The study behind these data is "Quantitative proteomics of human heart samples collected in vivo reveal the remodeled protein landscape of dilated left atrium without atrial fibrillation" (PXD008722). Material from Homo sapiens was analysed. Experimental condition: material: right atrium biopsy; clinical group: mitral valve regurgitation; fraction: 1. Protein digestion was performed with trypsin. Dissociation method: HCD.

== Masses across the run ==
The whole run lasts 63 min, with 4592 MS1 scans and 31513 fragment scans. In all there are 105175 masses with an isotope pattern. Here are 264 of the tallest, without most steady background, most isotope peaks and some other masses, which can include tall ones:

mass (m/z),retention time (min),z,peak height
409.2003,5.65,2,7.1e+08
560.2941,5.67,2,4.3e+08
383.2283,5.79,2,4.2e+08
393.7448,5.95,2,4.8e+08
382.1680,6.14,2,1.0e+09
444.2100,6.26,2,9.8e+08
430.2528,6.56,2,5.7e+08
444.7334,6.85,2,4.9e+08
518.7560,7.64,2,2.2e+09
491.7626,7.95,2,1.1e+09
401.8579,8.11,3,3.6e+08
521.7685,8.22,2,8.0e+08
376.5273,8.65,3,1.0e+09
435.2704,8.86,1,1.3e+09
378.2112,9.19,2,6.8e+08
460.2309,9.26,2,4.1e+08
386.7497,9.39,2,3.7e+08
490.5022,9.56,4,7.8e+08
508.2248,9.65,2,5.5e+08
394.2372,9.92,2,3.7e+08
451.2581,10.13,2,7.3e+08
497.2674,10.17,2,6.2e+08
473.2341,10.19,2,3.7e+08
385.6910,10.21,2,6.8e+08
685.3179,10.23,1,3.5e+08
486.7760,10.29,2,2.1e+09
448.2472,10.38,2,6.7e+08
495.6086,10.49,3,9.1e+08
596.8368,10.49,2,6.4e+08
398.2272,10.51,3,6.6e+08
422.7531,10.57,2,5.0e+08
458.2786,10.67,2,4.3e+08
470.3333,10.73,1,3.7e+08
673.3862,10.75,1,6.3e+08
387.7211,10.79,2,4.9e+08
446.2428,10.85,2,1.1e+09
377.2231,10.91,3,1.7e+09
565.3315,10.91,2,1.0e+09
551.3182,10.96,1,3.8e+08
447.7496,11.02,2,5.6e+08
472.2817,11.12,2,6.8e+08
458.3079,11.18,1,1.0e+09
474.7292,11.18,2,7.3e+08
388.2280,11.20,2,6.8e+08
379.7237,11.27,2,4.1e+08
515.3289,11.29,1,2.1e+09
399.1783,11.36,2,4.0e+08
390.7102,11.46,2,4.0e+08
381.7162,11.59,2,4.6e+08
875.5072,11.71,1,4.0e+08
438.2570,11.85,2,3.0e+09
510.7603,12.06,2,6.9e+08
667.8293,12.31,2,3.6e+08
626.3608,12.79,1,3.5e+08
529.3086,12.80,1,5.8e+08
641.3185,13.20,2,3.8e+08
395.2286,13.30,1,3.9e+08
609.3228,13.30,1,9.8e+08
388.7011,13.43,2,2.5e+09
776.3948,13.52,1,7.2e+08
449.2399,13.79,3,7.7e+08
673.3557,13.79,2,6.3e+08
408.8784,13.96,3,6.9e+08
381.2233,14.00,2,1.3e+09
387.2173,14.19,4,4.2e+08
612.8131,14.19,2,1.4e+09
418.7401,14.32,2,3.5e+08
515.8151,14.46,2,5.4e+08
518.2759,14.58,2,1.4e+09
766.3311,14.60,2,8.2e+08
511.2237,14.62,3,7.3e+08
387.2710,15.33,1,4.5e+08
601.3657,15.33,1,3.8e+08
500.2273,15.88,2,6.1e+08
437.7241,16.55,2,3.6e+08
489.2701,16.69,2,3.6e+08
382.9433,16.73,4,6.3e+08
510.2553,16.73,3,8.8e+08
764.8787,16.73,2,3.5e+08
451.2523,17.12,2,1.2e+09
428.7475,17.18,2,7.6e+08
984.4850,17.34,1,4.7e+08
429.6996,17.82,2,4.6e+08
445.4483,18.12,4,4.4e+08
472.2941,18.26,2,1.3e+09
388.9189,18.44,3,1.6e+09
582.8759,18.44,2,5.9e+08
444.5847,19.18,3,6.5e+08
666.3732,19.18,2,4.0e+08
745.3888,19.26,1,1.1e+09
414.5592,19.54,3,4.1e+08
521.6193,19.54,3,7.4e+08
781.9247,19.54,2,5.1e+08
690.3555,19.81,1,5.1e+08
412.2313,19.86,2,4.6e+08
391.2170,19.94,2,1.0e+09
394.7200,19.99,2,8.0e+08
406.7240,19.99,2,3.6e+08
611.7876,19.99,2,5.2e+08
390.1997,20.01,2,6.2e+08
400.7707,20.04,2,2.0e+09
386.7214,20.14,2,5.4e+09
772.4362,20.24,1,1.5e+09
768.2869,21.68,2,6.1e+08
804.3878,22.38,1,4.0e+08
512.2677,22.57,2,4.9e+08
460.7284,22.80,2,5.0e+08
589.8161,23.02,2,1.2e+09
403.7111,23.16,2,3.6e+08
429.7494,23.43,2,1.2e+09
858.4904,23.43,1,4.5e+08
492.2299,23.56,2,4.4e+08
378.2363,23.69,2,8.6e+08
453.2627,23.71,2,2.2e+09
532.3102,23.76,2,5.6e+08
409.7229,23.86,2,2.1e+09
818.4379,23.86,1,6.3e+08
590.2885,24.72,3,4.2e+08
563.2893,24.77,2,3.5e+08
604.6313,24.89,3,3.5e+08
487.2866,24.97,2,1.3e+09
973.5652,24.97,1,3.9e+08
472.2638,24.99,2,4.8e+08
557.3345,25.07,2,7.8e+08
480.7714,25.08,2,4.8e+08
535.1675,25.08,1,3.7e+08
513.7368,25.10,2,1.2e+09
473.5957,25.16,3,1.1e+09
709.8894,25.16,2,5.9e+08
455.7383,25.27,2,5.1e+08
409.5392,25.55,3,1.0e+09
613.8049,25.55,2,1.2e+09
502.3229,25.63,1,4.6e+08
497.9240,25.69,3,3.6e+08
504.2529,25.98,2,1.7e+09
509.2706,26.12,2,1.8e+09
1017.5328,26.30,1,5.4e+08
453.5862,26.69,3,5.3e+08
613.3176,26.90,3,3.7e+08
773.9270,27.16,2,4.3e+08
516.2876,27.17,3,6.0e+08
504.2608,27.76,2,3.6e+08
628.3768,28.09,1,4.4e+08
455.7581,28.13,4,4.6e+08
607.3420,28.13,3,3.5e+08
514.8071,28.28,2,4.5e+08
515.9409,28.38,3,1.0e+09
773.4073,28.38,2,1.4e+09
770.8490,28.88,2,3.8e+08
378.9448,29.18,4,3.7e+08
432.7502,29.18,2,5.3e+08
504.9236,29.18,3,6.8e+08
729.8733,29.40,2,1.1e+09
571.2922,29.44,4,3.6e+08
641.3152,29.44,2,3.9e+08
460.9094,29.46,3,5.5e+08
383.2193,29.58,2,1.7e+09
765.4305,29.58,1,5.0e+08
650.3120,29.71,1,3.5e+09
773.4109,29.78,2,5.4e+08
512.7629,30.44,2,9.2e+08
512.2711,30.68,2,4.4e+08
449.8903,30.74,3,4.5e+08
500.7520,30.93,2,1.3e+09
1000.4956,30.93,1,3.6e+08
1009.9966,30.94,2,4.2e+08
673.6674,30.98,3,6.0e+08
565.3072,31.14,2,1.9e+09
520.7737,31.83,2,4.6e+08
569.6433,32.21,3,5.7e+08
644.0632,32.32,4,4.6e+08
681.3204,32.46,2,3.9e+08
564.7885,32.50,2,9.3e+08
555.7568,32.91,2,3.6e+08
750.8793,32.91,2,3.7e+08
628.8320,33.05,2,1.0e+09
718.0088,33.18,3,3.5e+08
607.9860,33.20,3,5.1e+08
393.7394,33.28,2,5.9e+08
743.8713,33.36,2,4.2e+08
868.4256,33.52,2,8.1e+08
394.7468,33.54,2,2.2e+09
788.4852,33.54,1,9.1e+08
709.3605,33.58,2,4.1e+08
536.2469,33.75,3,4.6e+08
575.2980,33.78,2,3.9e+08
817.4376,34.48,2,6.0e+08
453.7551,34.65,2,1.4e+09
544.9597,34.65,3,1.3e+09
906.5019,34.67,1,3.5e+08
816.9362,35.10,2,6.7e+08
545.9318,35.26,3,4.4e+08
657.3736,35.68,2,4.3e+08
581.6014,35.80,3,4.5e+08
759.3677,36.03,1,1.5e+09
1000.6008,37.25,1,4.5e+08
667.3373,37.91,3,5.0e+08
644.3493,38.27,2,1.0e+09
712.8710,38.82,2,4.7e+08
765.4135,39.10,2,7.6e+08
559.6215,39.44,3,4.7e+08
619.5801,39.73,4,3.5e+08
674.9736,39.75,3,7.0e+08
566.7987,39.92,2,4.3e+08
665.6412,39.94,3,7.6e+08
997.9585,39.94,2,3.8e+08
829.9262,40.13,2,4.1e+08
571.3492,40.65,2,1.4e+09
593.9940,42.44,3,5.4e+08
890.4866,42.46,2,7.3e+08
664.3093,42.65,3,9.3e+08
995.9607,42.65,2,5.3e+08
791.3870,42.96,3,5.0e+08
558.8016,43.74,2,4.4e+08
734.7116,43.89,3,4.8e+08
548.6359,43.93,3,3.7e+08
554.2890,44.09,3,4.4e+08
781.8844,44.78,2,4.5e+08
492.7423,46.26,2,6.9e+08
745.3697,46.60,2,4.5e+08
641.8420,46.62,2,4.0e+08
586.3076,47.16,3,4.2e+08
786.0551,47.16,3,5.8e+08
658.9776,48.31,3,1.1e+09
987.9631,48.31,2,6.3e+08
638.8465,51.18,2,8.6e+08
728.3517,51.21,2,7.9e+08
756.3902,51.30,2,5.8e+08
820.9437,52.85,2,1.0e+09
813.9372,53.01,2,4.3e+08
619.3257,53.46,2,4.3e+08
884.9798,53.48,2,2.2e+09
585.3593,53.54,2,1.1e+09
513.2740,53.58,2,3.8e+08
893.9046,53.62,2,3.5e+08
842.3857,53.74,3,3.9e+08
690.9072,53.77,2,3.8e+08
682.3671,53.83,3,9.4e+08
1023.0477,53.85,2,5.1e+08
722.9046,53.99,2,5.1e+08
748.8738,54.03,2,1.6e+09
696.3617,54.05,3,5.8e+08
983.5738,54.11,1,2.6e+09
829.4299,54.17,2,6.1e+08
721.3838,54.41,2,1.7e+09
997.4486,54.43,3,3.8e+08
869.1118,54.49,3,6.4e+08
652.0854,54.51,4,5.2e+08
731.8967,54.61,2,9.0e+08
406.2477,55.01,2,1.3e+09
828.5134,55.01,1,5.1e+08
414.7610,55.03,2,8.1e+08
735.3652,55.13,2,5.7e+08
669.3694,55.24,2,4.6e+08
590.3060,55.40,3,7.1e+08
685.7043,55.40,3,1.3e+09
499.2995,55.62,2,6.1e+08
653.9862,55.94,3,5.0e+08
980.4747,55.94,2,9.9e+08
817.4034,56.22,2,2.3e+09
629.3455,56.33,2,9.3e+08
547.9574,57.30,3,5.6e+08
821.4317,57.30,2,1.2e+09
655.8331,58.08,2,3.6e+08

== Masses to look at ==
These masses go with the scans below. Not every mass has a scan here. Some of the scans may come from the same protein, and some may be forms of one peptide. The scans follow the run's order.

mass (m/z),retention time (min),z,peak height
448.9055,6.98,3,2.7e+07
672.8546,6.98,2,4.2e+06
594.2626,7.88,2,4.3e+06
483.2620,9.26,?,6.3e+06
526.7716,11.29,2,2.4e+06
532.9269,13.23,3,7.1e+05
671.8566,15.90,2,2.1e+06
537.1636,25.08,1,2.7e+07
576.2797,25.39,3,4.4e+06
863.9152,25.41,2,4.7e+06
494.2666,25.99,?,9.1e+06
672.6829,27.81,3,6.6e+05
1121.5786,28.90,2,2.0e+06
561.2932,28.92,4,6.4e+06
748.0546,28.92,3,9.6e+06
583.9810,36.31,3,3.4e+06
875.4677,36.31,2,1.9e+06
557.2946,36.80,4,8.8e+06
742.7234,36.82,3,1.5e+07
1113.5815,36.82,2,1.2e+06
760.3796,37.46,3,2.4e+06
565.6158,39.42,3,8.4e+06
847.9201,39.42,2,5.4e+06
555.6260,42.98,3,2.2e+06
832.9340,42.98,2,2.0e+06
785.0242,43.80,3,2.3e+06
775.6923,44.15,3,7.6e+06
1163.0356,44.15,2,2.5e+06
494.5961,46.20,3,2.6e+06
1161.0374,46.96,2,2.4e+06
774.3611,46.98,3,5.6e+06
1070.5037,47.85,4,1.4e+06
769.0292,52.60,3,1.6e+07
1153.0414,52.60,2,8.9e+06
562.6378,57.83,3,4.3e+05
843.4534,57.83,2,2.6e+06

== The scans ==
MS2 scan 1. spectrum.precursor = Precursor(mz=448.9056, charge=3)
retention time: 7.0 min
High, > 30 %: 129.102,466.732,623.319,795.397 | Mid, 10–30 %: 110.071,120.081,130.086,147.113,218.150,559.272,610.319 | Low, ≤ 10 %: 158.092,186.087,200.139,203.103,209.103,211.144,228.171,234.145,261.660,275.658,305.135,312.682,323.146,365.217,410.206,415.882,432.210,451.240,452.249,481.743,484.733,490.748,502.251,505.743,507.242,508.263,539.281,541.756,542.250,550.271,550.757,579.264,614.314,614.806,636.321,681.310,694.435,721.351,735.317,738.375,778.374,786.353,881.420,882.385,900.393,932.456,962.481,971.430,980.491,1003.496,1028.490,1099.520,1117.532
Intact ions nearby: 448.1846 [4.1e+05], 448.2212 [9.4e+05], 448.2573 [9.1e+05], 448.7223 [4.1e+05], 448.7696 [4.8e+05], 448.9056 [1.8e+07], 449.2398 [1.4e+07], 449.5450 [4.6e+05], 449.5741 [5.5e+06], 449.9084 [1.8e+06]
Sequences that fit:
1) VKNAHGQASSFAK (prob. 99%)
From: Myomesin-3 (MYOM3, Q5VTT5)
Fragment ions: 110.071 is immonium H, 120.081 is immonium F, 129.102 is y1-H2O, 130.086 is y1-NH3, 147.113 is y1, 158.092 is int NA-CO, 186.087 is int NA, 200.139 is y2-H2O, 209.103 is int AH, 211.144 is b2-NH3, 218.150 is y2, 228.171 is b2, 275.658 is b5(2+), 323.146 is int NAH, 365.217 is y3, 415.882 is y12(3+), 451.240 is int KNAH, 452.249 is y4, 466.732 is y9(2+), 481.743 is b10-H2O(2+), 490.748 is b10(2+), 502.251 is y10(2+), 539.281 is y5, 550.271 is y11-H2O(2+), 550.757 is y11-NH3(2+), 559.272 is y11(2+), 610.319 is y6, 614.314 is y12-H2O(2+), 614.806 is y12-NH3(2+), 623.319 is y12(2+), 721.351 is y7-NH3, 738.375 is y7, 778.374 is y8-NH3, 795.397 is y8, 932.456 is y9, 962.481 is b10-H2O, 980.491 is b10, 1003.496 is y10, 1099.520 is y11-H2O, 1117.532 is y11

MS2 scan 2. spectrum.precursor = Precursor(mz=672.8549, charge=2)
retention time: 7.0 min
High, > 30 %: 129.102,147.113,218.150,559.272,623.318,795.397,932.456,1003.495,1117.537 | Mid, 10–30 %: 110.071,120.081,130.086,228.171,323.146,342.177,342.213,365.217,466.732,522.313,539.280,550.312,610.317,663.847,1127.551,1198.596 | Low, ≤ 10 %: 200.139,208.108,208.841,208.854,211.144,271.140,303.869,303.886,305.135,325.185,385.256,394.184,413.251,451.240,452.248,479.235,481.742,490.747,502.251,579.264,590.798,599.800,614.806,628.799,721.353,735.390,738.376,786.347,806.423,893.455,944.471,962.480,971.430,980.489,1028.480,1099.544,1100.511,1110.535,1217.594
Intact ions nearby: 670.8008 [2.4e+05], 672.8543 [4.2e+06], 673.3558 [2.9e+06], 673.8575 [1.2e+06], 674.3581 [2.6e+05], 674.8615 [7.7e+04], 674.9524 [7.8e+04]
Same neutral mass as scan 1, in a different charge state and at about the same time. The peaks in common include that scan's y8, y9, y9(2+), y10, y10(2+), y11, y11(2+) and y12(2+).
Sequences that fit:
1) VKNAHGQASSFAK (prob. 99%)
From: Myomesin-3 (MYOM3, Q5VTT5)
Fragment ions: 110.071 is immonium H, 120.081 is immonium F, 129.102 is y1-H2O, 130.086 is y1-NH3, 147.113 is y1, 200.139 is y2-H2O, 211.144 is b2-NH3, 218.150 is y2, 228.171 is b2, 323.146 is int NAH, 325.185 is b3-NH3, 342.213 is b3, 365.217 is y3, 385.256 is a4, 394.184 is int AHGQ, 413.251 is b4, 451.240 is int KNAH, 452.248 is y4, 466.732 is y9(2+), 481.742 is b10-H2O(2+), 490.747 is b10(2+), 502.251 is y10(2+), 522.313 is a5, 539.280 is y5, 550.312 is b5, 559.272 is y11(2+), 590.798 is b12-H2O(2+), 599.800 is b12(2+), 610.317 is y6, 614.806 is y12-NH3(2+), 623.318 is y12(2+), 663.847 is precursor-H2O(2+), 721.353 is y7-NH3, 735.390 is b7, 738.376 is y7, 795.397 is y8, 806.423 is b8, 893.455 is b9, 932.456 is y9, 962.480 is b10-H2O, 980.489 is b10, 1003.495 is y10, 1100.511 is y11-NH3, 1110.535 is b11-NH3, 1117.537 is y11, 1127.551 is b11, 1198.596 is b12

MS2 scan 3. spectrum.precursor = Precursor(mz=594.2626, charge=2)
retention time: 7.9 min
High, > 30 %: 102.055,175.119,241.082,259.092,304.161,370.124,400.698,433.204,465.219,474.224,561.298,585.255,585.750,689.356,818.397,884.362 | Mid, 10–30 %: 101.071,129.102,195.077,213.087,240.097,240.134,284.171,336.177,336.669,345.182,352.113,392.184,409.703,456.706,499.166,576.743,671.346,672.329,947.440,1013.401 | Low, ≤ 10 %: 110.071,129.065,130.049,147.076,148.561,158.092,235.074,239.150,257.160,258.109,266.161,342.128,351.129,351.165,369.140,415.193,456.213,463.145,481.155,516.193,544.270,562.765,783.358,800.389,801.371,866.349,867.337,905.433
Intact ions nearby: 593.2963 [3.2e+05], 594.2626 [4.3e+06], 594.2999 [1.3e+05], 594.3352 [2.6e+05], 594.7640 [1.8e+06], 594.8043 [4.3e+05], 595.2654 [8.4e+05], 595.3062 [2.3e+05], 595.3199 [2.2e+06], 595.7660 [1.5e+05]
Sequences that fit:
1) [Gln->pyro-Glu]-QEEEQKEER (prob. 99%)
From: Myomesin-3 (MYOM3, Q5VTT5)
Fragment ions: 101.071 is immonium Q, 102.055 is immonium E, 158.092 is y1-NH3, 175.119 is y1, 213.087 is a2, 240.097 is int EQ-H2O, 241.082 is b2, 257.160 is int QK, 258.109 is int EQ, 259.092 is int EE, 304.161 is y2, 336.177 is y5-H2O(2+), 336.669 is y5-NH3(2+), 342.128 is a3, 345.182 is y5(2+), 352.113 is b3-H2O, 370.124 is b3, 400.698 is y6-H2O(2+), 409.703 is y6(2+), 415.193 is y3-H2O, 433.204 is y3, 465.219 is y7-H2O(2+), 474.224 is y7(2+), 481.155 is b4-H2O, 499.166 is b4, 516.193 is int EEEQ, 544.270 is y4-NH3, 561.298 is y4, 585.255 is precursor-H2O(2+), 585.750 is precursor-NH3(2+), 671.346 is y5-H2O, 672.329 is y5-NH3, 689.356 is y5, 800.389 is y6-H2O, 801.371 is y6-NH3, 818.397 is y6, 866.349 is b7-H2O, 867.337 is b7-NH3, 884.362 is b7, 947.440 is y7, 1013.401 is b8

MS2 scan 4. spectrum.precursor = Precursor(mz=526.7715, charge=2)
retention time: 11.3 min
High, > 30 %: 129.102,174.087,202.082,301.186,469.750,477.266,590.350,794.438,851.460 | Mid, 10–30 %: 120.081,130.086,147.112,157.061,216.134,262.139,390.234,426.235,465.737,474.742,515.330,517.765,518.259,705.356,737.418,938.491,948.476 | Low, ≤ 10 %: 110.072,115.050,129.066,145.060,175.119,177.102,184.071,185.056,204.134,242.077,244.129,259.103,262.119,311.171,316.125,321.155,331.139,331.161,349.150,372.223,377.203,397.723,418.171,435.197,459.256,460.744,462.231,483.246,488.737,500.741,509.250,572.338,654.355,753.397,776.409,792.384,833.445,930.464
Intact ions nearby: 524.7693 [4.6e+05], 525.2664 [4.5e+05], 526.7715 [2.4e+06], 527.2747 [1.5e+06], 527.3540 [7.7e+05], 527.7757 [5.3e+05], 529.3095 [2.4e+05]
Sequences that fit:
1) NSGGFLSKDK (prob. 99%)
From: Extended synaptotagmin-2 (ESYT2, A0FGR8)
Fragment ions: 115.050 is int GG, 120.081 is immonium F, 129.102 is y1-H2O, 130.086 is y1-NH3, 145.060 is int SG, 147.112 is y1, 174.087 is a2, 184.071 is b2-H2O, 185.056 is b2-NH3, 202.082 is b2, 216.134 is int SK, 242.077 is b3-NH3, 244.129 is y2-H2O, 259.103 is b3, 262.119 is int GGF, 262.139 is y2, 316.125 is b4, 331.161 is int SKD, 349.150 is int SGGF, 372.223 is y3-H2O, 390.234 is y3, 397.723 is y7(2+), 426.235 is y8(2+), 459.256 is y4-H2O, 460.744 is y9-H2O(2+), 469.750 is y9(2+), 477.266 is y4, 517.765 is precursor-H2O(2+), 518.259 is precursor-NH3(2+), 572.338 is y5-H2O, 590.350 is y5, 737.418 is y6, 794.438 is y7, 833.445 is y8-H2O, 851.460 is y8, 938.491 is y9

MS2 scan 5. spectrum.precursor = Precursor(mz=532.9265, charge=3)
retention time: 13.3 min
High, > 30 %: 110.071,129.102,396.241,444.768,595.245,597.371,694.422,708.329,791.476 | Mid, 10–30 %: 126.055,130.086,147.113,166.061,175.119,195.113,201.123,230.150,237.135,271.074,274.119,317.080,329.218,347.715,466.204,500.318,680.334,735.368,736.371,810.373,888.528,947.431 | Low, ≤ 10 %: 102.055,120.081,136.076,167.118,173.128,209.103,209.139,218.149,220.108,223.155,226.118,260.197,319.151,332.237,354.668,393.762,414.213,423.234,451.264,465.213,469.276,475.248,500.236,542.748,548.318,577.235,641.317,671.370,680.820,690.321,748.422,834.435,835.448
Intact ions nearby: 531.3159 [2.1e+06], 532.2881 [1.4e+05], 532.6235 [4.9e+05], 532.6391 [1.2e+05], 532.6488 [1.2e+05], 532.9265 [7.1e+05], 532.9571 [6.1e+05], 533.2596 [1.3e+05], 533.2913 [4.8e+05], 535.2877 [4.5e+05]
Sequences that fit:
1) VHIYHHTGNN[Deamidated]TFR (prob. 35%)
2) VHIYHHTGN[Deamidated]NTFR (prob. 15%)
From: Protein enabled homolog (ENAH, Q8N8S7), if the peptide is right
Fragment ions under the best match: 110.071 is immonium H, 120.081 is immonium F, 136.076 is immonium Y, 175.119 is y1, 209.139 is a2, 237.135 is b2, 423.234 is y3, 465.213 is y8-H2O(2+), 542.748 is y9(2+), 680.820 is y11(2+), 810.373 is y7, 947.431 is y8

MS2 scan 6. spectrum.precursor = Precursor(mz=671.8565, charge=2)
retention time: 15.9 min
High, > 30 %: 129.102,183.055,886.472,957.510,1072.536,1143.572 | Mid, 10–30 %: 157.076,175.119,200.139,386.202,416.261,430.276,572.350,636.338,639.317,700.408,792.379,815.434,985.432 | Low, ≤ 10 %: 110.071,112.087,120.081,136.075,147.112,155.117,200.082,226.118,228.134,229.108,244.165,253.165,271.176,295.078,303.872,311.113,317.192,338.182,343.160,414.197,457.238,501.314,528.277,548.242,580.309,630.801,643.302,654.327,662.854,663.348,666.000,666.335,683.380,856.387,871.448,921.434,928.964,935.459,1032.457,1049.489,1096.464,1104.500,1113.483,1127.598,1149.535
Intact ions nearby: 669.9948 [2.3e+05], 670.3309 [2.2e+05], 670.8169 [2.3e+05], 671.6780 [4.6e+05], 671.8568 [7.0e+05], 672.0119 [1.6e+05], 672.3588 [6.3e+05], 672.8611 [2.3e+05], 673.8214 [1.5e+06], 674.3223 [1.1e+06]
Sequences that fit:
1) AKADAADQAALAAR (prob. 99%)
From: Junctophilin-1 (JPH1, Q9HDC5)
Fragment ions: 112.087 is immonium R-NH3, 175.119 is y1, 200.139 is b2, 253.165 is b3-H2O, 271.176 is b3, 317.192 is y3, 386.202 is b4, 430.276 is y4, 457.238 is b5, 501.314 is y5, 528.277 is b6, 572.350 is y6, 636.338 is y13(2+), 643.302 is b7, 662.854 is precursor-H2O(2+), 663.348 is precursor-NH3(2+), 683.380 is y7-NH3, 700.408 is y7, 815.434 is y8, 886.472 is y9, 957.510 is y10, 1072.536 is y11, 1143.572 is y12

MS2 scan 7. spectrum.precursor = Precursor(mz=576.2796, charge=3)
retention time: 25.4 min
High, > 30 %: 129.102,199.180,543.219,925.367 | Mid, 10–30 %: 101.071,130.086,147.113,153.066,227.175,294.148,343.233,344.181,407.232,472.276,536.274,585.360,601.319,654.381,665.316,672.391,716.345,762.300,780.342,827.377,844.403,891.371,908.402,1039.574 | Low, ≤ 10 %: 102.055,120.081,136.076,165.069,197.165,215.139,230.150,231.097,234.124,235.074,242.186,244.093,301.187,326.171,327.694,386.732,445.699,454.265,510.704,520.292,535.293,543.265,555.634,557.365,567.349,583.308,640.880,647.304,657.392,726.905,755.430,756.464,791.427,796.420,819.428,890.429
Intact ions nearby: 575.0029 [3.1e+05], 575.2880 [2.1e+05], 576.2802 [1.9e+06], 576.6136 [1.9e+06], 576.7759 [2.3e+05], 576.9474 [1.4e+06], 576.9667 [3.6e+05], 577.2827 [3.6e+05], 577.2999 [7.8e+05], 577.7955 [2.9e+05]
Sequences that fit:
1) KLTELSM[Oxidation]QDEELM[Oxidation]K (prob. 99%)
From: Mitochondrial import inner membrane translocase subunit Tim10 (TIMM10, P62072)
Fragment ions: 101.071 is immonium Q, 102.055 is immonium E, 129.102 is y1-H2O, 130.086 is y1-NH3, 147.113 is y1, 230.150 is y2-CH4SO, 242.186 is b2, 294.148 is y2, 326.171 is int LTE-H2O, 327.694 is b6-H2O(2+), 343.233 is b3, 344.181 is int LTE, 407.232 is y3, 445.699 is y7-H2O(2+), 454.265 is b4-H2O, 472.276 is b4, 536.274 is y4, 557.365 is a5, 567.349 is b5-H2O, 585.360 is b5, 601.319 is y5-CH4SO, 647.304 is y5-H2O, 654.381 is b6-H2O, 665.316 is y5, 672.391 is b6, 716.345 is y6-CH4SO, 755.430 is b7-CH4SO, 780.342 is y6, 791.427 is a7, 819.428 is b7, 844.403 is y7-CH4SO, 891.371 is y7-NH3, 908.402 is y7

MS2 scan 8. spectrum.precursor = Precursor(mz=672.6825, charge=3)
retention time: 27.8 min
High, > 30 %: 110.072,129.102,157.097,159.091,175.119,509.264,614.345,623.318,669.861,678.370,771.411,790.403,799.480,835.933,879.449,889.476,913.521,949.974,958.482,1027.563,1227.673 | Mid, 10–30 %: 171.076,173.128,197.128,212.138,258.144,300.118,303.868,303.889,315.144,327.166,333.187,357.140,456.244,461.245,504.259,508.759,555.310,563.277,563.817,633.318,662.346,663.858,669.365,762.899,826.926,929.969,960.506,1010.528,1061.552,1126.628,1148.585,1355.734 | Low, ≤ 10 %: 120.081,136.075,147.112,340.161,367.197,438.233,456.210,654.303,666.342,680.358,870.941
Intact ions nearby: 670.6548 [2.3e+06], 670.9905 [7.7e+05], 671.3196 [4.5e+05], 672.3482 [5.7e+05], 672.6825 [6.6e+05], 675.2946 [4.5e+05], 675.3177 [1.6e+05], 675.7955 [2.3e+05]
Sequences that fit:
1) VGTSEWQTVNNKPIQGTR picked at isotope +1 (prob. 99%)
From: Myomesin-3 (MYOM3, Q5VTT5)
Fragment ions: 129.102 is a2, 157.097 is b2, 159.091 is immonium W, 175.119 is y1, 258.144 is b3, 315.144 is int WQ, 327.166 is b4-H2O, 333.187 is y3, 456.210 is b5-H2O, 461.245 is y4, 555.310 is y10-NH3(2+), 563.817 is y10(2+), 614.345 is y11(2+), 666.342 is precursor-H2O(3+), 669.365 is y12-H2O(2+), 669.861 is y12-NH3(2+), 678.370 is y12(2+), 762.899 is y13-NH3(2+), 771.411 is y13(2+), 799.480 is y7, 826.926 is y14-H2O(2+), 835.933 is y14(2+), 870.941 is y15-NH3(2+), 879.449 is y15(2+), 913.521 is y8, 929.969 is y16(2+), 949.974 is y17-NH3(2+), 958.482 is y17(2+), 1010.528 is y9-NH3, 1027.563 is y9, 1126.628 is y10, 1227.673 is y11, 1355.734 is y12

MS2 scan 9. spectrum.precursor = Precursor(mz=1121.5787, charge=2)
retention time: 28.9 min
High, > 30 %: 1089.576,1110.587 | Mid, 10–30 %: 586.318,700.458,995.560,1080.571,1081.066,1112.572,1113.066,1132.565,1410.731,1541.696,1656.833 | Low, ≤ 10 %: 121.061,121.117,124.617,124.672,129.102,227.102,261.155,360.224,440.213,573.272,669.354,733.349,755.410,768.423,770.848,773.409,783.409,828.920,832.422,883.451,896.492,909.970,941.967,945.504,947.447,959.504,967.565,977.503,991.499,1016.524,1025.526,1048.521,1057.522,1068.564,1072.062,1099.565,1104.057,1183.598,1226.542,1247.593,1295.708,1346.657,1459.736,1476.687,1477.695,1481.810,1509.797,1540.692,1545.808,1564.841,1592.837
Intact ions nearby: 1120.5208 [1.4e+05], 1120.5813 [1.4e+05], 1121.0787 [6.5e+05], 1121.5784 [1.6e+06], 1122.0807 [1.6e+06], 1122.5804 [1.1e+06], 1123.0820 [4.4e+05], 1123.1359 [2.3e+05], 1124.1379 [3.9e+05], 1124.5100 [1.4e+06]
Sequences that fit:
1) NRSNTPILVDGKDVM[Oxidation]PEVNK (prob. 99%)
From: Glucose-6-phosphate isomerase (GPI, P06744)
Fragment ions: 129.102 is y1-H2O, 227.102 is int PE, 261.155 is y2, 360.224 is y3, 440.213 is int PEVN, 573.272 is b5, 586.318 is y5, 669.354 is y6-CH4SO, 733.349 is y6, 755.410 is b14(2+), 768.423 is y7-CH4SO, 783.409 is b7, 828.920 is b15(2+), 832.422 is y7, 883.451 is y8-CH4SO, 896.492 is b8, 941.967 is b17(2+), 947.447 is y8, 967.565 is a9, 977.503 is y18-H2O(2+), 991.499 is b18(2+), 995.560 is b9, 1048.521 is b19(2+), 1068.564 is y10-CH4SO, 1089.576 is precursor-CH4SO(2+), 1110.587 is b10, 1112.572 is precursor-H2O(2+), 1113.066 is precursor-NH3(2+), 1132.565 is y10, 1183.598 is y11-CH4SO, 1247.593 is y11, 1295.708 is b12, 1346.657 is y12, 1410.731 is b13, 1459.736 is y13, 1481.810 is a14, 1509.797 is b14, 1592.837 is b15-CH4SO, 1656.833 is b15

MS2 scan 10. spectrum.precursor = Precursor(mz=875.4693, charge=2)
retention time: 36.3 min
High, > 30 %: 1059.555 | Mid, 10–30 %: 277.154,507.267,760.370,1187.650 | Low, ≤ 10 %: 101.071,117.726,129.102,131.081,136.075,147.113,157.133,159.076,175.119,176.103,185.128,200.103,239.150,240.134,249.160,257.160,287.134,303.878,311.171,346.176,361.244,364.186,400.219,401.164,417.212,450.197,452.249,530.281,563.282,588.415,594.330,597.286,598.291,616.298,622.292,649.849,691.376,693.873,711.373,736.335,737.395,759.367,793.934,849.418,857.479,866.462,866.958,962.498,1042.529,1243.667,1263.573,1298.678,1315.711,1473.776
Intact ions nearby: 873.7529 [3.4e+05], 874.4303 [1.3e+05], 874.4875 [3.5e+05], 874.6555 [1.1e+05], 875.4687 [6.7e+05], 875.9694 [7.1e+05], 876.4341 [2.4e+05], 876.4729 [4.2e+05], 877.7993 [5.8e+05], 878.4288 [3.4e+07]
Sequences that fit:
1) YLSAQKPLLNDGQFR (prob. 99%)
From: Carnitine O-palmitoyltransferase 2, mitochondrial (CPT2, P23786)
Fragment ions: 101.071 is immonium Q, 131.081 is int SA-CO, 136.075 is immonium Y, 159.076 is int SA, 175.119 is y1, 200.103 is int AQ, 249.160 is a2, 257.160 is int QK, 277.154 is b2, 287.134 is int SAQ, 346.176 is b3-H2O, 364.186 is b3, 400.219 is int LSAQ, 417.212 is b4-H2O, 507.267 is y4, 530.281 is y9(2+), 563.282 is b5, 594.330 is y10(2+), 622.292 is y5, 649.849 is y11-NH3(2+), 691.376 is b6, 693.873 is y12(2+), 736.335 is y6, 737.395 is y13(2+), 793.934 is y14(2+), 849.418 is y7, 866.462 is precursor-H2O(2+), 866.958 is precursor-NH3(2+), 962.498 is y8, 1042.529 is y9-NH3, 1059.555 is y9, 1187.650 is y10, 1243.667 is b11, 1298.678 is y11-NH3, 1315.711 is y11, 1473.776 is y13

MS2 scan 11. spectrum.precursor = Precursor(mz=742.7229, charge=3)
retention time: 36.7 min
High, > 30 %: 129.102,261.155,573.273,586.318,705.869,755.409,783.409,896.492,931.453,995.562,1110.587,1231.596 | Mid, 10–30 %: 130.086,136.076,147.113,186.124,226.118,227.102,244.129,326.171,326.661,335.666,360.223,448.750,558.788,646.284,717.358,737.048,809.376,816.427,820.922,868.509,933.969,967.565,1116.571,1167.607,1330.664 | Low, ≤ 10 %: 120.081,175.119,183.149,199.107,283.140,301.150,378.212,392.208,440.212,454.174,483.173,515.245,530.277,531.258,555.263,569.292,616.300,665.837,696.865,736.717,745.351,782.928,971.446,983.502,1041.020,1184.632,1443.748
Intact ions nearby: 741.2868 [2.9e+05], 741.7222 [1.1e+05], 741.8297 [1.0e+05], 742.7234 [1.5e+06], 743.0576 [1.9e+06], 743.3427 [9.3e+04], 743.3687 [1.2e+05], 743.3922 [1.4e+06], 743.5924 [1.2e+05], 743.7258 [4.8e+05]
Relative to scan 9, the neutral mass is about 16.00 Da lighter. The peaks in common include that scan's b7, b8, b9, b10, b14(2+), y2, y3 and y5. Shifted by that mass, divided by the ion's charge: that scan's b15(2+) to 820.922, b17(2+) to 933.969, b18(2+) to 983.502, y6 to 717.358, y7 to 816.427.
Sequences that fit:
1) NRSNTPILVDGKDVMPEVNK (prob. 99%)
From: Glucose-6-phosphate isomerase (GPI, P06744)
Fragment ions: 129.102 is y1-H2O, 130.086 is y1-NH3, 147.113 is y1, 186.124 is int GK, 199.107 is int TP, 227.102 is int PE, 244.129 is y2-NH3, 261.155 is y2, 301.150 is int DGK, 326.171 is int PEV, 326.661 is b6-H2O(2+), 335.666 is b6(2+), 360.223 is y3, 392.208 is b7(2+), 440.212 is int PEVN, 448.750 is b8(2+), 530.277 is y9(2+), 555.263 is b5-H2O, 558.788 is y10(2+), 569.292 is y5-NH3, 573.273 is b5, 586.318 is y5, 616.300 is y11(2+), 665.837 is y12(2+), 696.865 is b13-H2O(2+), 705.869 is b13(2+), 717.358 is y6, 736.717 is precursor-H2O(3+), 737.048 is precursor-NH3(3+), 755.409 is b14(2+), 783.409 is b7, 816.427 is y7, 820.922 is b15(2+), 896.492 is b8, 931.453 is y8, 933.969 is b17(2+), 967.565 is a9, 983.502 is b18(2+), 995.562 is b9, 1110.587 is b10, 1116.571 is y10, 1167.607 is b11, 1231.596 is y11, 1330.664 is y12, 1443.748 is y13

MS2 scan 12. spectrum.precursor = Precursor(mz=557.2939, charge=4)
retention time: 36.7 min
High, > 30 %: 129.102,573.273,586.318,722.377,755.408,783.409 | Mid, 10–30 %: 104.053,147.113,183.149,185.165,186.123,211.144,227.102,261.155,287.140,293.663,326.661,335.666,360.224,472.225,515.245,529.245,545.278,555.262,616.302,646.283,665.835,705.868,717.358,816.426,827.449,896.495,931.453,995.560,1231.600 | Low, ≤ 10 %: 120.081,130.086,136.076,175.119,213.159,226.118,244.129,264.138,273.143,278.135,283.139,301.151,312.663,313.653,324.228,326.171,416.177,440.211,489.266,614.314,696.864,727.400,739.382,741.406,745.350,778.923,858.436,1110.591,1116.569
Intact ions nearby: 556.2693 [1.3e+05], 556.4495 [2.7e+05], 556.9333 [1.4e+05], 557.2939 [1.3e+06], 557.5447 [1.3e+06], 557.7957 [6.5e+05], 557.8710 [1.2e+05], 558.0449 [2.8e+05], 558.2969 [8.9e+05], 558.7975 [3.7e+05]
The same neutral mass as scan 11, at another charge and at about the same time. The peaks in common include that scan's y5, y6, y7, y8, y10, y11, y11(2+) and y12(2+).
Sequences that fit:
1) NRSNTPILVDGKDVMPEVNK (prob. 99%)
From: Glucose-6-phosphate isomerase (GPI, P06744)
Fragment ions: 104.053 is immonium M, 129.102 is y1-H2O, 130.086 is y1-NH3, 147.113 is y1, 183.149 is int PI-CO, 185.165 is int LV-CO, 186.123 is int GK, 211.144 is int PI, 213.159 is int LV, 227.102 is int PE, 244.129 is y2-NH3, 261.155 is y2, 278.135 is b5-H2O(2+), 287.140 is b5(2+), 293.663 is y5(2+), 301.151 is int DGK, 324.228 is int PIL, 326.171 is int PEV, 326.661 is b6-H2O(2+), 335.666 is b6(2+), 360.224 is y3, 416.177 is int DGKD, 440.211 is int PEVN, 472.225 is b4, 489.266 is y4, 545.278 is a5, 555.262 is b5-H2O, 573.273 is b5, 586.318 is y5, 616.302 is y11(2+), 665.835 is y12(2+), 696.864 is b13-H2O(2+), 705.868 is b13(2+), 717.358 is y6, 722.377 is y13(2+), 755.408 is b14(2+), 778.923 is y14(2+), 783.409 is b7, 816.426 is y7, 827.449 is y15(2+), 896.495 is b8, 931.453 is y8, 995.560 is b9, 1110.591 is b10, 1116.569 is y10, 1231.600 is y11

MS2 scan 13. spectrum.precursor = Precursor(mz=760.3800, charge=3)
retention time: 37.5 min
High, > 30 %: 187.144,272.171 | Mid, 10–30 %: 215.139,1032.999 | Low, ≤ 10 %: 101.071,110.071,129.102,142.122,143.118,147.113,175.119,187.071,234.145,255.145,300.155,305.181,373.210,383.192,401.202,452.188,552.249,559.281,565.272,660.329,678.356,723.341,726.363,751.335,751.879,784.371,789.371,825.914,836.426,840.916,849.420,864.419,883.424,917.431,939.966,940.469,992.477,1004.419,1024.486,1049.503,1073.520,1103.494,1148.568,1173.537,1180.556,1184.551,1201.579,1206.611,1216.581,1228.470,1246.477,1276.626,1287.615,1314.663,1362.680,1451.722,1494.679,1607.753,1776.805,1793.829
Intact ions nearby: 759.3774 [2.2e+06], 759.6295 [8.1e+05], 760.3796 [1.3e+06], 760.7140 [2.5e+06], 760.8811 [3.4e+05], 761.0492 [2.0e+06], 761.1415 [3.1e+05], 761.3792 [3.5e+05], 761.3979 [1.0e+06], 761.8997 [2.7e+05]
Sequences that fit:
1) TLGEIDAQHIQGVQETATDPR (prob. 99%)
From: Isoform 3 of Hyccin (HYCC1, Q9BYI3-3)
Fragment ions: 101.071 is immonium Q, 110.071 is immonium H, 175.119 is y1, 187.071 is int GE, 187.144 is a2, 215.139 is b2, 255.145 is y2-NH3, 272.171 is y2, 300.155 is int LGE, 373.210 is a4, 383.192 is b4-H2O, 401.202 is b4, 452.188 is int DAQH, 559.281 is y5, 660.329 is y6, 726.363 is y13(2+), 789.371 is y7, 825.914 is y15(2+), 883.424 is y16(2+), 917.431 is y8, 939.966 is y17(2+), 940.469 is y17(2+) iso1, 1024.486 is y19-NH3(2+), 1032.999 is y19(2+), 1073.520 is y10, 1184.551 is y11-NH3, 1201.579 is y11, 1206.611 is b11, 1314.663 is y12, 1451.722 is y13
Apparently also in the isolation window: ARIC[Carbamidomethyl]C[Carbamidomethyl]DLDVLASK (2+), giving 147.113 is y1, 234.145 is y2, 305.181 is y3, 1103.494 is b9, 1216.581 is b10, 1287.615 is b11

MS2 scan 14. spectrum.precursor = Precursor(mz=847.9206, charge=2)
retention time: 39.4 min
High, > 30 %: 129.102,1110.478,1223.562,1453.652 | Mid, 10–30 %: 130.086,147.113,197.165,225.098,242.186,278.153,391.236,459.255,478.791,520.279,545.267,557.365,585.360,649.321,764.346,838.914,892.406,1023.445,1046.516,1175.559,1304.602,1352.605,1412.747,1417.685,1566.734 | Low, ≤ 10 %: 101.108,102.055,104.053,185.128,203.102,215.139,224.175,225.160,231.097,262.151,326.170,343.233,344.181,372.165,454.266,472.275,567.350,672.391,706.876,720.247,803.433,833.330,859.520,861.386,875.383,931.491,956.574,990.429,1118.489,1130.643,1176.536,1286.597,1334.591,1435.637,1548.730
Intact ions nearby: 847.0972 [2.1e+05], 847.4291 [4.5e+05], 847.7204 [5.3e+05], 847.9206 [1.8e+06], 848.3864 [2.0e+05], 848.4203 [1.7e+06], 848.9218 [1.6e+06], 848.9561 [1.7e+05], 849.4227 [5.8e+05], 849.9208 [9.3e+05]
Compared with scan 7, this peptide measures about 31.99 Da lighter. Recurring here: scan 7's b2, b3, b4, b5, b6 and y1.
Sequences that fit:
1) KLTELSMQDEELMK (prob. 99%)
From: Mitochondrial import inner membrane translocase subunit Tim10 (TIMM10, P62072)
Fragment ions: 101.108 is a1, 102.055 is immonium E, 104.053 is immonium M, 129.102 is y1-H2O, 130.086 is y1-NH3, 147.113 is y1, 203.102 is int TE-CO, 215.139 is int LT, 224.175 is b2-H2O, 225.160 is b2-NH3, 231.097 is int TE, 242.186 is b2, 278.153 is y2, 326.170 is int LTE-H2O, 343.233 is b3, 344.181 is int LTE, 391.236 is y3, 454.266 is b4-H2O, 472.275 is b4, 520.279 is y4, 557.365 is a5, 567.350 is b5-H2O, 585.360 is b5, 649.321 is y5, 672.391 is b6, 764.346 is y6, 803.433 is b7, 838.914 is precursor-H2O(2+), 875.383 is y7-NH3, 892.406 is y7, 931.491 is b8, 1023.445 is y8, 1046.516 is b9, 1110.478 is y9, 1175.559 is b10, 1223.562 is y10, 1286.597 is b11-H2O, 1304.602 is b11, 1334.591 is y11-H2O, 1352.605 is y11, 1417.685 is b12, 1435.637 is y12-H2O, 1453.652 is y12, 1548.730 is b13, 1566.734 is y13

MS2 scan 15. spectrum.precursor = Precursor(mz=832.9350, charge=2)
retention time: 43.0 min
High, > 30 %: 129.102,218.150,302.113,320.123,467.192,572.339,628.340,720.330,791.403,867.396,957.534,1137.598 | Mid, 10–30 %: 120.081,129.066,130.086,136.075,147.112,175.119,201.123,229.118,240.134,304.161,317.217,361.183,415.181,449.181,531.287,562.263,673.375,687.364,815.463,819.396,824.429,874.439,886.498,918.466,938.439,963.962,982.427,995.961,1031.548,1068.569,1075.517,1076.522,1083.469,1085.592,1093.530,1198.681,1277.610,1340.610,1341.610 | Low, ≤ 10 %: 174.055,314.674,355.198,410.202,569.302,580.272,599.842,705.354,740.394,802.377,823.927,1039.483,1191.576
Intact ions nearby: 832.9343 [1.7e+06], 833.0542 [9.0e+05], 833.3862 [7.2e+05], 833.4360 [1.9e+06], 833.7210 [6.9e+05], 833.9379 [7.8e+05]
Sequences that fit:
1) EW[Trp->Kynurenin]FLQAAKDPSAVAK (prob. 90%)
From: Glucose-6-phosphate isomerase (GPI, P06744)
Fragment ions: 120.081 is immonium F, 129.102 is y1-H2O, 130.086 is y1-NH3, 147.112 is y1, 201.123 is y2-NH3, 218.150 is y2, 302.113 is b2-H2O, 317.217 is y3, 320.123 is b2, 355.198 is int PSAV, 449.181 is b3-H2O, 467.192 is b3, 562.263 is b4-H2O, 572.339 is y6, 580.272 is b4, 599.842 is y12(2+), 673.375 is y13(2+), 687.364 is y7, 815.463 is y8, 823.927 is precursor-H2O(2+), 824.429 is precursor-H2O(2+) iso1, 886.498 is y9, 957.534 is y10, 1068.569 is y11-NH3, 1075.517 is b9-H2O, 1076.522 is b9-H2O iso1, 1085.592 is y11, 1093.530 is b9, 1198.681 is y12, 1277.610 is b11

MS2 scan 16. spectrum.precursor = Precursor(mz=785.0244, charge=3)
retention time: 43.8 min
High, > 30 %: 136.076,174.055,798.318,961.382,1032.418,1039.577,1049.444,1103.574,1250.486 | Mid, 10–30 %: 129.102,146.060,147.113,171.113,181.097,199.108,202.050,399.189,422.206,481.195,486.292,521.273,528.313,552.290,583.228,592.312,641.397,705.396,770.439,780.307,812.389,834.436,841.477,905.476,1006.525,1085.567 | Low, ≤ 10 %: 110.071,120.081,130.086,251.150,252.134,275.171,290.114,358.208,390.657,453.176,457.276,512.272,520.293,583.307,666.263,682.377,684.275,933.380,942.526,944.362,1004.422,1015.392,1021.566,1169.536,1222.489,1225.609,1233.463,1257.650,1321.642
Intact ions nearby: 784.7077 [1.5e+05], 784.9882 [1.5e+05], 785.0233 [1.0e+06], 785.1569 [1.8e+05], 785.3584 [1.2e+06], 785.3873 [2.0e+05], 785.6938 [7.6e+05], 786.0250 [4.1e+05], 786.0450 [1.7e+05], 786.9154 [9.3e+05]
Sequences that fit:
1) HLC[Carbamidomethyl]GDTNYAW[Dioxidation]PTAEIAVM[Oxidation]GAK (prob. 90%)
From: Propionyl-CoA carboxylase beta chain, mitochondrial (PCCB, P05166)
Fragment ions: 110.071 is immonium H, 129.102 is y1-H2O, 130.086 is y1-NH3, 136.076 is immonium Y, 147.113 is y1, 171.113 is int AV, 181.097 is int PT-H2O, 199.108 is int PT, 251.150 is b2, 275.171 is y3, 290.114 is int AW[Dioxidation], 358.208 is y4-CH4SO, 390.657 is b7-H2O(2+), 399.189 is int PTAE, 422.206 is y4, 453.176 is int YAW[Dioxidation], 457.276 is y5-CH4SO, 481.195 is b8(2+), 512.272 is int PTAEI, 520.293 is y11-CH4SO(2+), 521.273 is y5, 528.313 is y6-CH4SO, 552.290 is y11(2+), 583.228 is b5, 583.307 is int PTAEIA, 592.312 is y6, 641.397 is y7-CH4SO, 666.263 is b6-H2O, 684.275 is b6, 705.396 is y7, 770.439 is y8-CH4SO, 780.307 is b7-H2O, 798.318 is b7, 834.436 is y8, 841.477 is y9-CH4SO, 905.476 is y9, 942.526 is y10-CH4SO, 944.362 is b8-NH3, 961.382 is b8, 1004.422 is a9, 1006.525 is y10, 1015.392 is b9-NH3, 1032.418 is b9, 1039.577 is y11-CH4SO, 1085.567 is y11-H2O, 1103.574 is y11, 1222.489 is a10, 1233.463 is b10-NH3, 1250.486 is b10, 1257.650 is y12-CH4SO, 1321.642 is y12

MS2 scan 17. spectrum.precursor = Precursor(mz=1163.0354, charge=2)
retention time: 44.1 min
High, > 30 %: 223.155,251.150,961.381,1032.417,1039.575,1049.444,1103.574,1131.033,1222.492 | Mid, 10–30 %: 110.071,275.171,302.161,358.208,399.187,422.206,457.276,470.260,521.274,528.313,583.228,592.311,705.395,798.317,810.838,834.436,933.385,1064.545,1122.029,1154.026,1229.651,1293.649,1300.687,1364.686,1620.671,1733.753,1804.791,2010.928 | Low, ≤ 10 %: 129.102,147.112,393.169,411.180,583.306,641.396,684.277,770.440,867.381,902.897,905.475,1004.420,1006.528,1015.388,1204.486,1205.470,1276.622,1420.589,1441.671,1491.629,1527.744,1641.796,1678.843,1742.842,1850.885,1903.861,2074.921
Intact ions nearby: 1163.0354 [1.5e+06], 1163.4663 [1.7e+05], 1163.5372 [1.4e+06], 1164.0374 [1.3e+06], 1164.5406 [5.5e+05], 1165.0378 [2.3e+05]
Against scan 16, the neutral mass is about 28.00 Da lighter. Shared peaks include scan 16's y4, y5, y6, y7, y8, y9, y10 and y11. Shifted by that mass: scan 16's b10 to 1222.492, y12 to 1293.649.
Sequences that fit:
1) HLC[Carbamidomethyl]GDTNYAW[Trp->Kynurenin]PTAEIAVM[Oxidation]GAK (prob. 90%)
From: Propionyl-CoA carboxylase beta chain, mitochondrial (PCCB, P05166)
Fragment ions: 110.071 is immonium H, 129.102 is y1-H2O, 147.112 is y1, 223.155 is a2, 251.150 is b2, 275.171 is y3, 358.208 is y4-CH4SO, 393.169 is b3-H2O, 399.187 is int PTAE, 411.180 is b3, 422.206 is y4, 457.276 is y5-CH4SO, 521.274 is y5, 528.313 is y6-CH4SO, 583.228 is b5, 583.306 is int PTAEIA, 592.311 is y6, 641.396 is y7-CH4SO, 684.277 is b6, 705.395 is y7, 770.440 is y8-CH4SO, 798.317 is b7, 810.838 is b14(2+), 834.436 is y8, 867.381 is b15(2+), 902.897 is b16(2+), 905.475 is y9, 933.385 is a8, 961.381 is b8, 1004.420 is a9, 1006.528 is y10, 1015.388 is b9-NH3, 1032.417 is b9, 1039.575 is y11-CH4SO, 1103.574 is y11, 1131.033 is precursor-CH4SO(2+), 1154.026 is precursor-H2O(2+), 1204.486 is b10-H2O, 1205.470 is b10-NH3, 1222.492 is b10, 1229.651 is y12-CH4SO, 1276.622 is y12-NH3, 1293.649 is y12, 1300.687 is y13-CH4SO, 1364.686 is y13, 1420.589 is b12, 1491.629 is b13, 1527.744 is y14, 1620.671 is b14, 1641.796 is y15, 1678.843 is y16-CH4SO, 1733.753 is b15, 1742.842 is y16, 1804.791 is b16, 1850.885 is y18-CH4SO, 1903.861 is b17, 2010.928 is y19-CH4SO, 2074.921 is y19

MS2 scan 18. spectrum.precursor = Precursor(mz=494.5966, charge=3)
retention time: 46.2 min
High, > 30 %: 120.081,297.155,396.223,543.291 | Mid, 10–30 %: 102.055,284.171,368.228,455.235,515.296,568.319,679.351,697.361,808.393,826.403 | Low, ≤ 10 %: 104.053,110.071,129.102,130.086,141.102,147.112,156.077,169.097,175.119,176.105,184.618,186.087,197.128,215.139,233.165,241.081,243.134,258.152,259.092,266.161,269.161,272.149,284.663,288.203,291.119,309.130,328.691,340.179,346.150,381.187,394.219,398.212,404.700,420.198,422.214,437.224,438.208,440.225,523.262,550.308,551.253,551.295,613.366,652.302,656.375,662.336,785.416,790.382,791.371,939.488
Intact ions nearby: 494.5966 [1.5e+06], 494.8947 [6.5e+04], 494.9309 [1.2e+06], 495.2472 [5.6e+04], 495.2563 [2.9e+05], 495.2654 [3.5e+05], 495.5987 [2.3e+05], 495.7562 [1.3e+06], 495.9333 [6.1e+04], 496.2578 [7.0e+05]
Sequences that fit:
1) EEGNELVKKGNHK (prob. 40%)
2) KGSANVVEC[Carbamidomethyl]KVYK (prob. 25%)
Fragment ions under the best match: 102.055 is a1, 110.071 is immonium H, 129.102 is y1-H2O, 130.086 is y1-NH3, 147.112 is y1, 241.081 is b2-H2O, 259.092 is b2, 266.161 is y2-H2O, 284.171 is y2, 381.187 is y3-NH3, 398.212 is y3, 437.224 is y4-H2O, 438.208 is y4-NH3, 455.235 is y4

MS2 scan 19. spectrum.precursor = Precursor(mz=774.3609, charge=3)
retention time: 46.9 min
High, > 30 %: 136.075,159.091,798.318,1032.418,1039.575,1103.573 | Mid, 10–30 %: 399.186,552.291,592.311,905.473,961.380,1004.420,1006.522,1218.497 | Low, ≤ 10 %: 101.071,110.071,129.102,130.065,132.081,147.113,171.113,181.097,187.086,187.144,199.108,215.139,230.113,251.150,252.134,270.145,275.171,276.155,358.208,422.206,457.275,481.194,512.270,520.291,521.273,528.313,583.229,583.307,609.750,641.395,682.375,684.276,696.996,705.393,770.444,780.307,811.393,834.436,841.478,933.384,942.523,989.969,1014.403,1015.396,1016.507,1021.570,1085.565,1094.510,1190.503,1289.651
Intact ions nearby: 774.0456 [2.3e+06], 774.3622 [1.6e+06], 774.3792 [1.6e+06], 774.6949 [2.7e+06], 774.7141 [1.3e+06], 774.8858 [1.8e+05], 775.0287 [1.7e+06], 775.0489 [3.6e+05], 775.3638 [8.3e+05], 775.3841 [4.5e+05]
Relative to scan 17, this peptide measures about 4.00 Da lighter. Recurring here: that scan's y4, y5, y6, y7, y8, y9, y10 and y11. Shifted by that mass: scan 17's b10 to 1218.497, y12 to 1289.651.
Sequences that fit:
1) HLC[Carbamidomethyl]GDTNYAWPTAEIAVM[Oxidation]GAK (prob. 99%)
From: Propionyl-CoA carboxylase beta chain, mitochondrial (PCCB, P05166)
Fragment ions: 110.071 is immonium H, 129.102 is y1-H2O, 136.075 is immonium Y, 147.113 is y1, 159.091 is immonium W, 171.113 is int AV, 181.097 is int PT-H2O, 199.108 is int PT, 251.150 is b2, 252.134 is int PTA-H2O, 270.145 is int PTA, 275.171 is y3, 358.208 is y4-CH4SO, 399.186 is int PTAE, 422.206 is y4, 457.275 is y5-CH4SO, 481.194 is b8(2+), 512.270 is int PTAEI, 520.291 is y11-CH4SO(2+), 521.273 is y5, 528.313 is y6-CH4SO, 552.291 is y11(2+), 583.229 is b5, 583.307 is int PTAEIA, 592.311 is y6, 609.750 is b10(2+), 641.395 is y7-CH4SO, 684.276 is b6, 705.393 is y7, 770.444 is y8-CH4SO, 780.307 is b7-H2O, 798.318 is b7, 834.436 is y8, 841.478 is y9-CH4SO, 905.473 is y9, 933.384 is a8, 942.523 is y10-CH4SO, 961.380 is b8, 1004.420 is a9, 1006.522 is y10, 1014.403 is b9-H2O, 1015.396 is b9-NH3, 1032.418 is b9, 1039.575 is y11-CH4SO, 1085.565 is y11-H2O, 1103.573 is y11, 1190.503 is a10, 1218.497 is b10, 1289.651 is y12

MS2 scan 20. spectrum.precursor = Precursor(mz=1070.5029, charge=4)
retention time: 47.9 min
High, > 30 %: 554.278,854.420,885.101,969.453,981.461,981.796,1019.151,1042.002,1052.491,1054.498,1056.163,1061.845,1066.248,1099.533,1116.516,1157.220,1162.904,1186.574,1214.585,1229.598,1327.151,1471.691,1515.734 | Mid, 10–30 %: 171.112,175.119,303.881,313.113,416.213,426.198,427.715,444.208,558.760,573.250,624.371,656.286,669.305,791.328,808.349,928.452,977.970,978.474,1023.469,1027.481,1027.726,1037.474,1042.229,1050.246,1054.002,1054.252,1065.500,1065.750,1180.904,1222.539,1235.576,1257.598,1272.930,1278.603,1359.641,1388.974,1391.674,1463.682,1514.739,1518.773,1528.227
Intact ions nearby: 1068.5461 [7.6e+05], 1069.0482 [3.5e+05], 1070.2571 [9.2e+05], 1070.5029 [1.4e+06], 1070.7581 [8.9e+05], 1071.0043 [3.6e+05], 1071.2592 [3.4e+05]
Sequences that fit: no reliable match

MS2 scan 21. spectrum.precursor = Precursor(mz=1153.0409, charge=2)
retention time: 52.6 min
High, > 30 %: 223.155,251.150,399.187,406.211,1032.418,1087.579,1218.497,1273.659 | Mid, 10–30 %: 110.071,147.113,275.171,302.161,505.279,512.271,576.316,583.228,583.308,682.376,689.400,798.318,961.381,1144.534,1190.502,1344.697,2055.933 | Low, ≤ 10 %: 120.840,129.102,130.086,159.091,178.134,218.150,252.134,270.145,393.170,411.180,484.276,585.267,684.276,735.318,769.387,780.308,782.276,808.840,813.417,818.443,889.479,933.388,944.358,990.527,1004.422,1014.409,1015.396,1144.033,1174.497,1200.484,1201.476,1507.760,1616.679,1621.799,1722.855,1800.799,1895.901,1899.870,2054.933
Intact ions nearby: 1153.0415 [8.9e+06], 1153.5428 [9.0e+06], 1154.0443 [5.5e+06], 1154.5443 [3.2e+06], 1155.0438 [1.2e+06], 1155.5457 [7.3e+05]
Compared with scan 19, this peptide measures about 15.99 Da lighter. Recurring here: scan 19's b5, b6, b7, b8, b9, b10, y1 and y3. Moved by the same mass: that scan's y4 to 406.211, y5 to 505.279, y6 to 576.316, y7 to 689.400, y8 to 818.443.
Sequences that fit:
1) HLC[Carbamidomethyl]GDTNYAWPTAEIAVMGAK (prob. 99%)
From: Propionyl-CoA carboxylase beta chain, mitochondrial (PCCB, P05166)
Fragment ions: 110.071 is immonium H, 129.102 is y1-H2O, 130.086 is y1-NH3, 147.113 is y1, 159.091 is immonium W, 218.150 is y2, 223.155 is a2, 251.150 is b2, 252.134 is int PTA-H2O, 270.145 is int PTA, 275.171 is y3, 393.170 is b3-H2O, 399.187 is int PTAE, 406.211 is y4, 411.180 is b3, 505.279 is y5, 512.271 is int PTAEI, 576.316 is y6, 583.228 is b5, 583.308 is int PTAEIA, 684.276 is b6, 689.400 is y7, 735.318 is b13-H2O(2+), 780.308 is b7-H2O, 798.318 is b7, 808.840 is b14(2+), 818.443 is y8, 889.479 is y9, 933.388 is a8, 944.358 is b8-NH3, 961.381 is b8, 990.527 is y10, 1004.422 is a9, 1014.409 is b9-H2O, 1015.396 is b9-NH3, 1032.418 is b9, 1087.579 is y11, 1144.033 is precursor-H2O(2+), 1144.534 is precursor-NH3(2+), 1190.502 is a10, 1200.484 is b10-H2O, 1201.476 is b10-NH3, 1218.497 is b10, 1273.659 is y12, 1344.697 is y13, 1507.760 is y14, 1616.679 is b14, 1621.799 is y15, 1722.855 is y16, 1800.799 is b16, 1899.870 is b17, 2054.933 is y19, 2055.933 is y19 iso1

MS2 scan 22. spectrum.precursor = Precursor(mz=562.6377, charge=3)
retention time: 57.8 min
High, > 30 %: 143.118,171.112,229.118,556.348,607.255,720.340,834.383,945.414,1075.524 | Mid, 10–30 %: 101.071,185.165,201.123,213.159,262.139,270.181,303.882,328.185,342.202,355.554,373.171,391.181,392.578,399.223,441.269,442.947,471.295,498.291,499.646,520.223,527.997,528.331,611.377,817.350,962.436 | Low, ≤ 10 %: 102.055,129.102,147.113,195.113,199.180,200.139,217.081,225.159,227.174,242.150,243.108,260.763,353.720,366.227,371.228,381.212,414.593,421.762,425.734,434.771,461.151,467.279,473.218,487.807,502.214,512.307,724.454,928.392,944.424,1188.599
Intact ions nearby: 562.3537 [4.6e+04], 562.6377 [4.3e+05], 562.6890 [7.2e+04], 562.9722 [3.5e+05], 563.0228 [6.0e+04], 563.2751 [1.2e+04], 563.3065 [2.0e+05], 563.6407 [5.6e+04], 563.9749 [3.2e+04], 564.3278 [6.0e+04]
Sequences that fit:
1) GLVEVIIQNLSEEDK (prob. 99%)
From: Myomesin-3 (MYOM3, Q5VTT5)
Fragment ions: 101.071 is immonium Q, 102.055 is immonium E, 129.102 is y1-H2O, 143.118 is a2, 147.113 is y1, 171.112 is b2, 185.165 is int LV-CO, 199.180 is int II-CO, 201.123 is int LS, 213.159 is int LV, 217.081 is int SE, 227.174 is int II, 229.118 is int VE, 242.150 is int IQ, 243.108 is int QN, 262.139 is y2, 270.181 is b3, 328.185 is int VEV, 342.202 is int LVE, 371.228 is a4, 373.171 is y3-H2O, 381.212 is b4-H2O, 391.181 is y3, 399.223 is b4, 441.269 is int LVEV, 461.151 is int SEED, 498.291 is b5, 502.214 is y4-H2O, 520.223 is y4, 607.255 is y5, 611.377 is b6, 720.340 is y6, 724.454 is b7, 817.350 is y7-NH3, 834.383 is y7, 944.424 is y8-H2O, 945.414 is y8-NH3, 962.436 is y8, 1075.524 is y9, 1188.599 is y10

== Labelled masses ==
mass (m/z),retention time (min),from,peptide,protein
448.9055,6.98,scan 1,VKNAHGQASSFAK,MYOM3
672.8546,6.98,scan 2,VKNAHGQASSFAK,MYOM3
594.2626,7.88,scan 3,[Gln->pyro-Glu]-QEEEQKEER,MYOM3
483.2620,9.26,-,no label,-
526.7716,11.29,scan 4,NSGGFLSKDK,ESYT2
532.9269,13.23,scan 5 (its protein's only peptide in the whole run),VHIYHHTGNN[Deamidated]TFR (only a guess),"ENAH, if the peptide is right (rests on one peptide)"
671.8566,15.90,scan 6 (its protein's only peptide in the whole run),AKADAADQAALAAR,JPH1 (rests on one peptide)
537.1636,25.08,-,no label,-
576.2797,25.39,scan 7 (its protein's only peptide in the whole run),KLTELSM[Oxidation]QDEELM[Oxidation]K,TIMM10 (rests on one peptide)
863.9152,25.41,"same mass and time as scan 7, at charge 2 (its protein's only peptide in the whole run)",KLTELSM[Oxidation]QDEELM[Oxidation]K,TIMM10 (rests on one peptide)
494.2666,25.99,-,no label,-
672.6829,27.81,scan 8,VGTSEWQTVNNKPIQGTR picked at isotope +1,MYOM3
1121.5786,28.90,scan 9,NRSNTPILVDGKDVM[Oxidation]PEVNK,GPI
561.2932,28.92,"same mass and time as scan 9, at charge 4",NRSNTPILVDGKDVM[Oxidation]PEVNK,GPI
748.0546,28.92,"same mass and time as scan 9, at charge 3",NRSNTPILVDGKDVM[Oxidation]PEVNK,GPI
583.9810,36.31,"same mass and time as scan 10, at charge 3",YLSAQKPLLNDGQFR,CPT2
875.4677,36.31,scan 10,YLSAQKPLLNDGQFR,CPT2
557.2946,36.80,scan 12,NRSNTPILVDGKDVMPEVNK,GPI
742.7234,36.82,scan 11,NRSNTPILVDGKDVMPEVNK,GPI
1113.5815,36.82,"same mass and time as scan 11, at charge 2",NRSNTPILVDGKDVMPEVNK,GPI
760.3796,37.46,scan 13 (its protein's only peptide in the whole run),TLGEIDAQHIQGVQETATDPR,HYCC1 (rests on one peptide)
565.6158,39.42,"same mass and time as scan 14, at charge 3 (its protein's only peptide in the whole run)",KLTELSMQDEELMK,TIMM10 (rests on one peptide)
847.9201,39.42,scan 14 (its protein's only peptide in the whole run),KLTELSMQDEELMK,TIMM10 (rests on one peptide)
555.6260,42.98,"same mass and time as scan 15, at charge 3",EW[Trp->Kynurenin]FLQAAKDPSAVAK,GPI
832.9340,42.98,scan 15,EW[Trp->Kynurenin]FLQAAKDPSAVAK,GPI
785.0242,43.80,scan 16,HLC[Carbamidomethyl]GDTNYAW[Dioxidation]PTAEIAVM[Oxidation]GAK,PCCB
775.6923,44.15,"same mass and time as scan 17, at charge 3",HLC[Carbamidomethyl]GDTNYAW[Trp->Kynurenin]PTAEIAVM[Oxidation]GAK,PCCB
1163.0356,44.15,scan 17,HLC[Carbamidomethyl]GDTNYAW[Trp->Kynurenin]PTAEIAVM[Oxidation]GAK,PCCB
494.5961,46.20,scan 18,EEGNELVKKGNHK (only a guess),-
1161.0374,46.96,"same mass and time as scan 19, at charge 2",HLC[Carbamidomethyl]GDTNYAWPTAEIAVM[Oxidation]GAK,PCCB
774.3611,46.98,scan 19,HLC[Carbamidomethyl]GDTNYAWPTAEIAVM[Oxidation]GAK,PCCB
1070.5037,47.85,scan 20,no label,-
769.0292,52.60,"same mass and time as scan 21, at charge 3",HLC[Carbamidomethyl]GDTNYAWPTAEIAVMGAK,PCCB
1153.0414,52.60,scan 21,HLC[Carbamidomethyl]GDTNYAWPTAEIAVMGAK,PCCB
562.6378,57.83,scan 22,GLVEVIIQNLSEEDK,MYOM3
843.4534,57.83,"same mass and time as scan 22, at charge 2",GLVEVIIQNLSEEDK,MYOM3

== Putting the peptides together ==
- Scans 1, 2, 3, 8 and 22: 4 peptides of Myomesin-3 (MYOM3, Q5VTT5). These scans cover residues 28-36, 232-244, 640-657 and 1061-1075 of its 1437 residues.
- Scans 9, 11, 12 and 15: 2 peptides of Glucose-6-phosphate isomerase (GPI, P06744). These scans cover residues 105-124 and 227-241 of its 558 residues.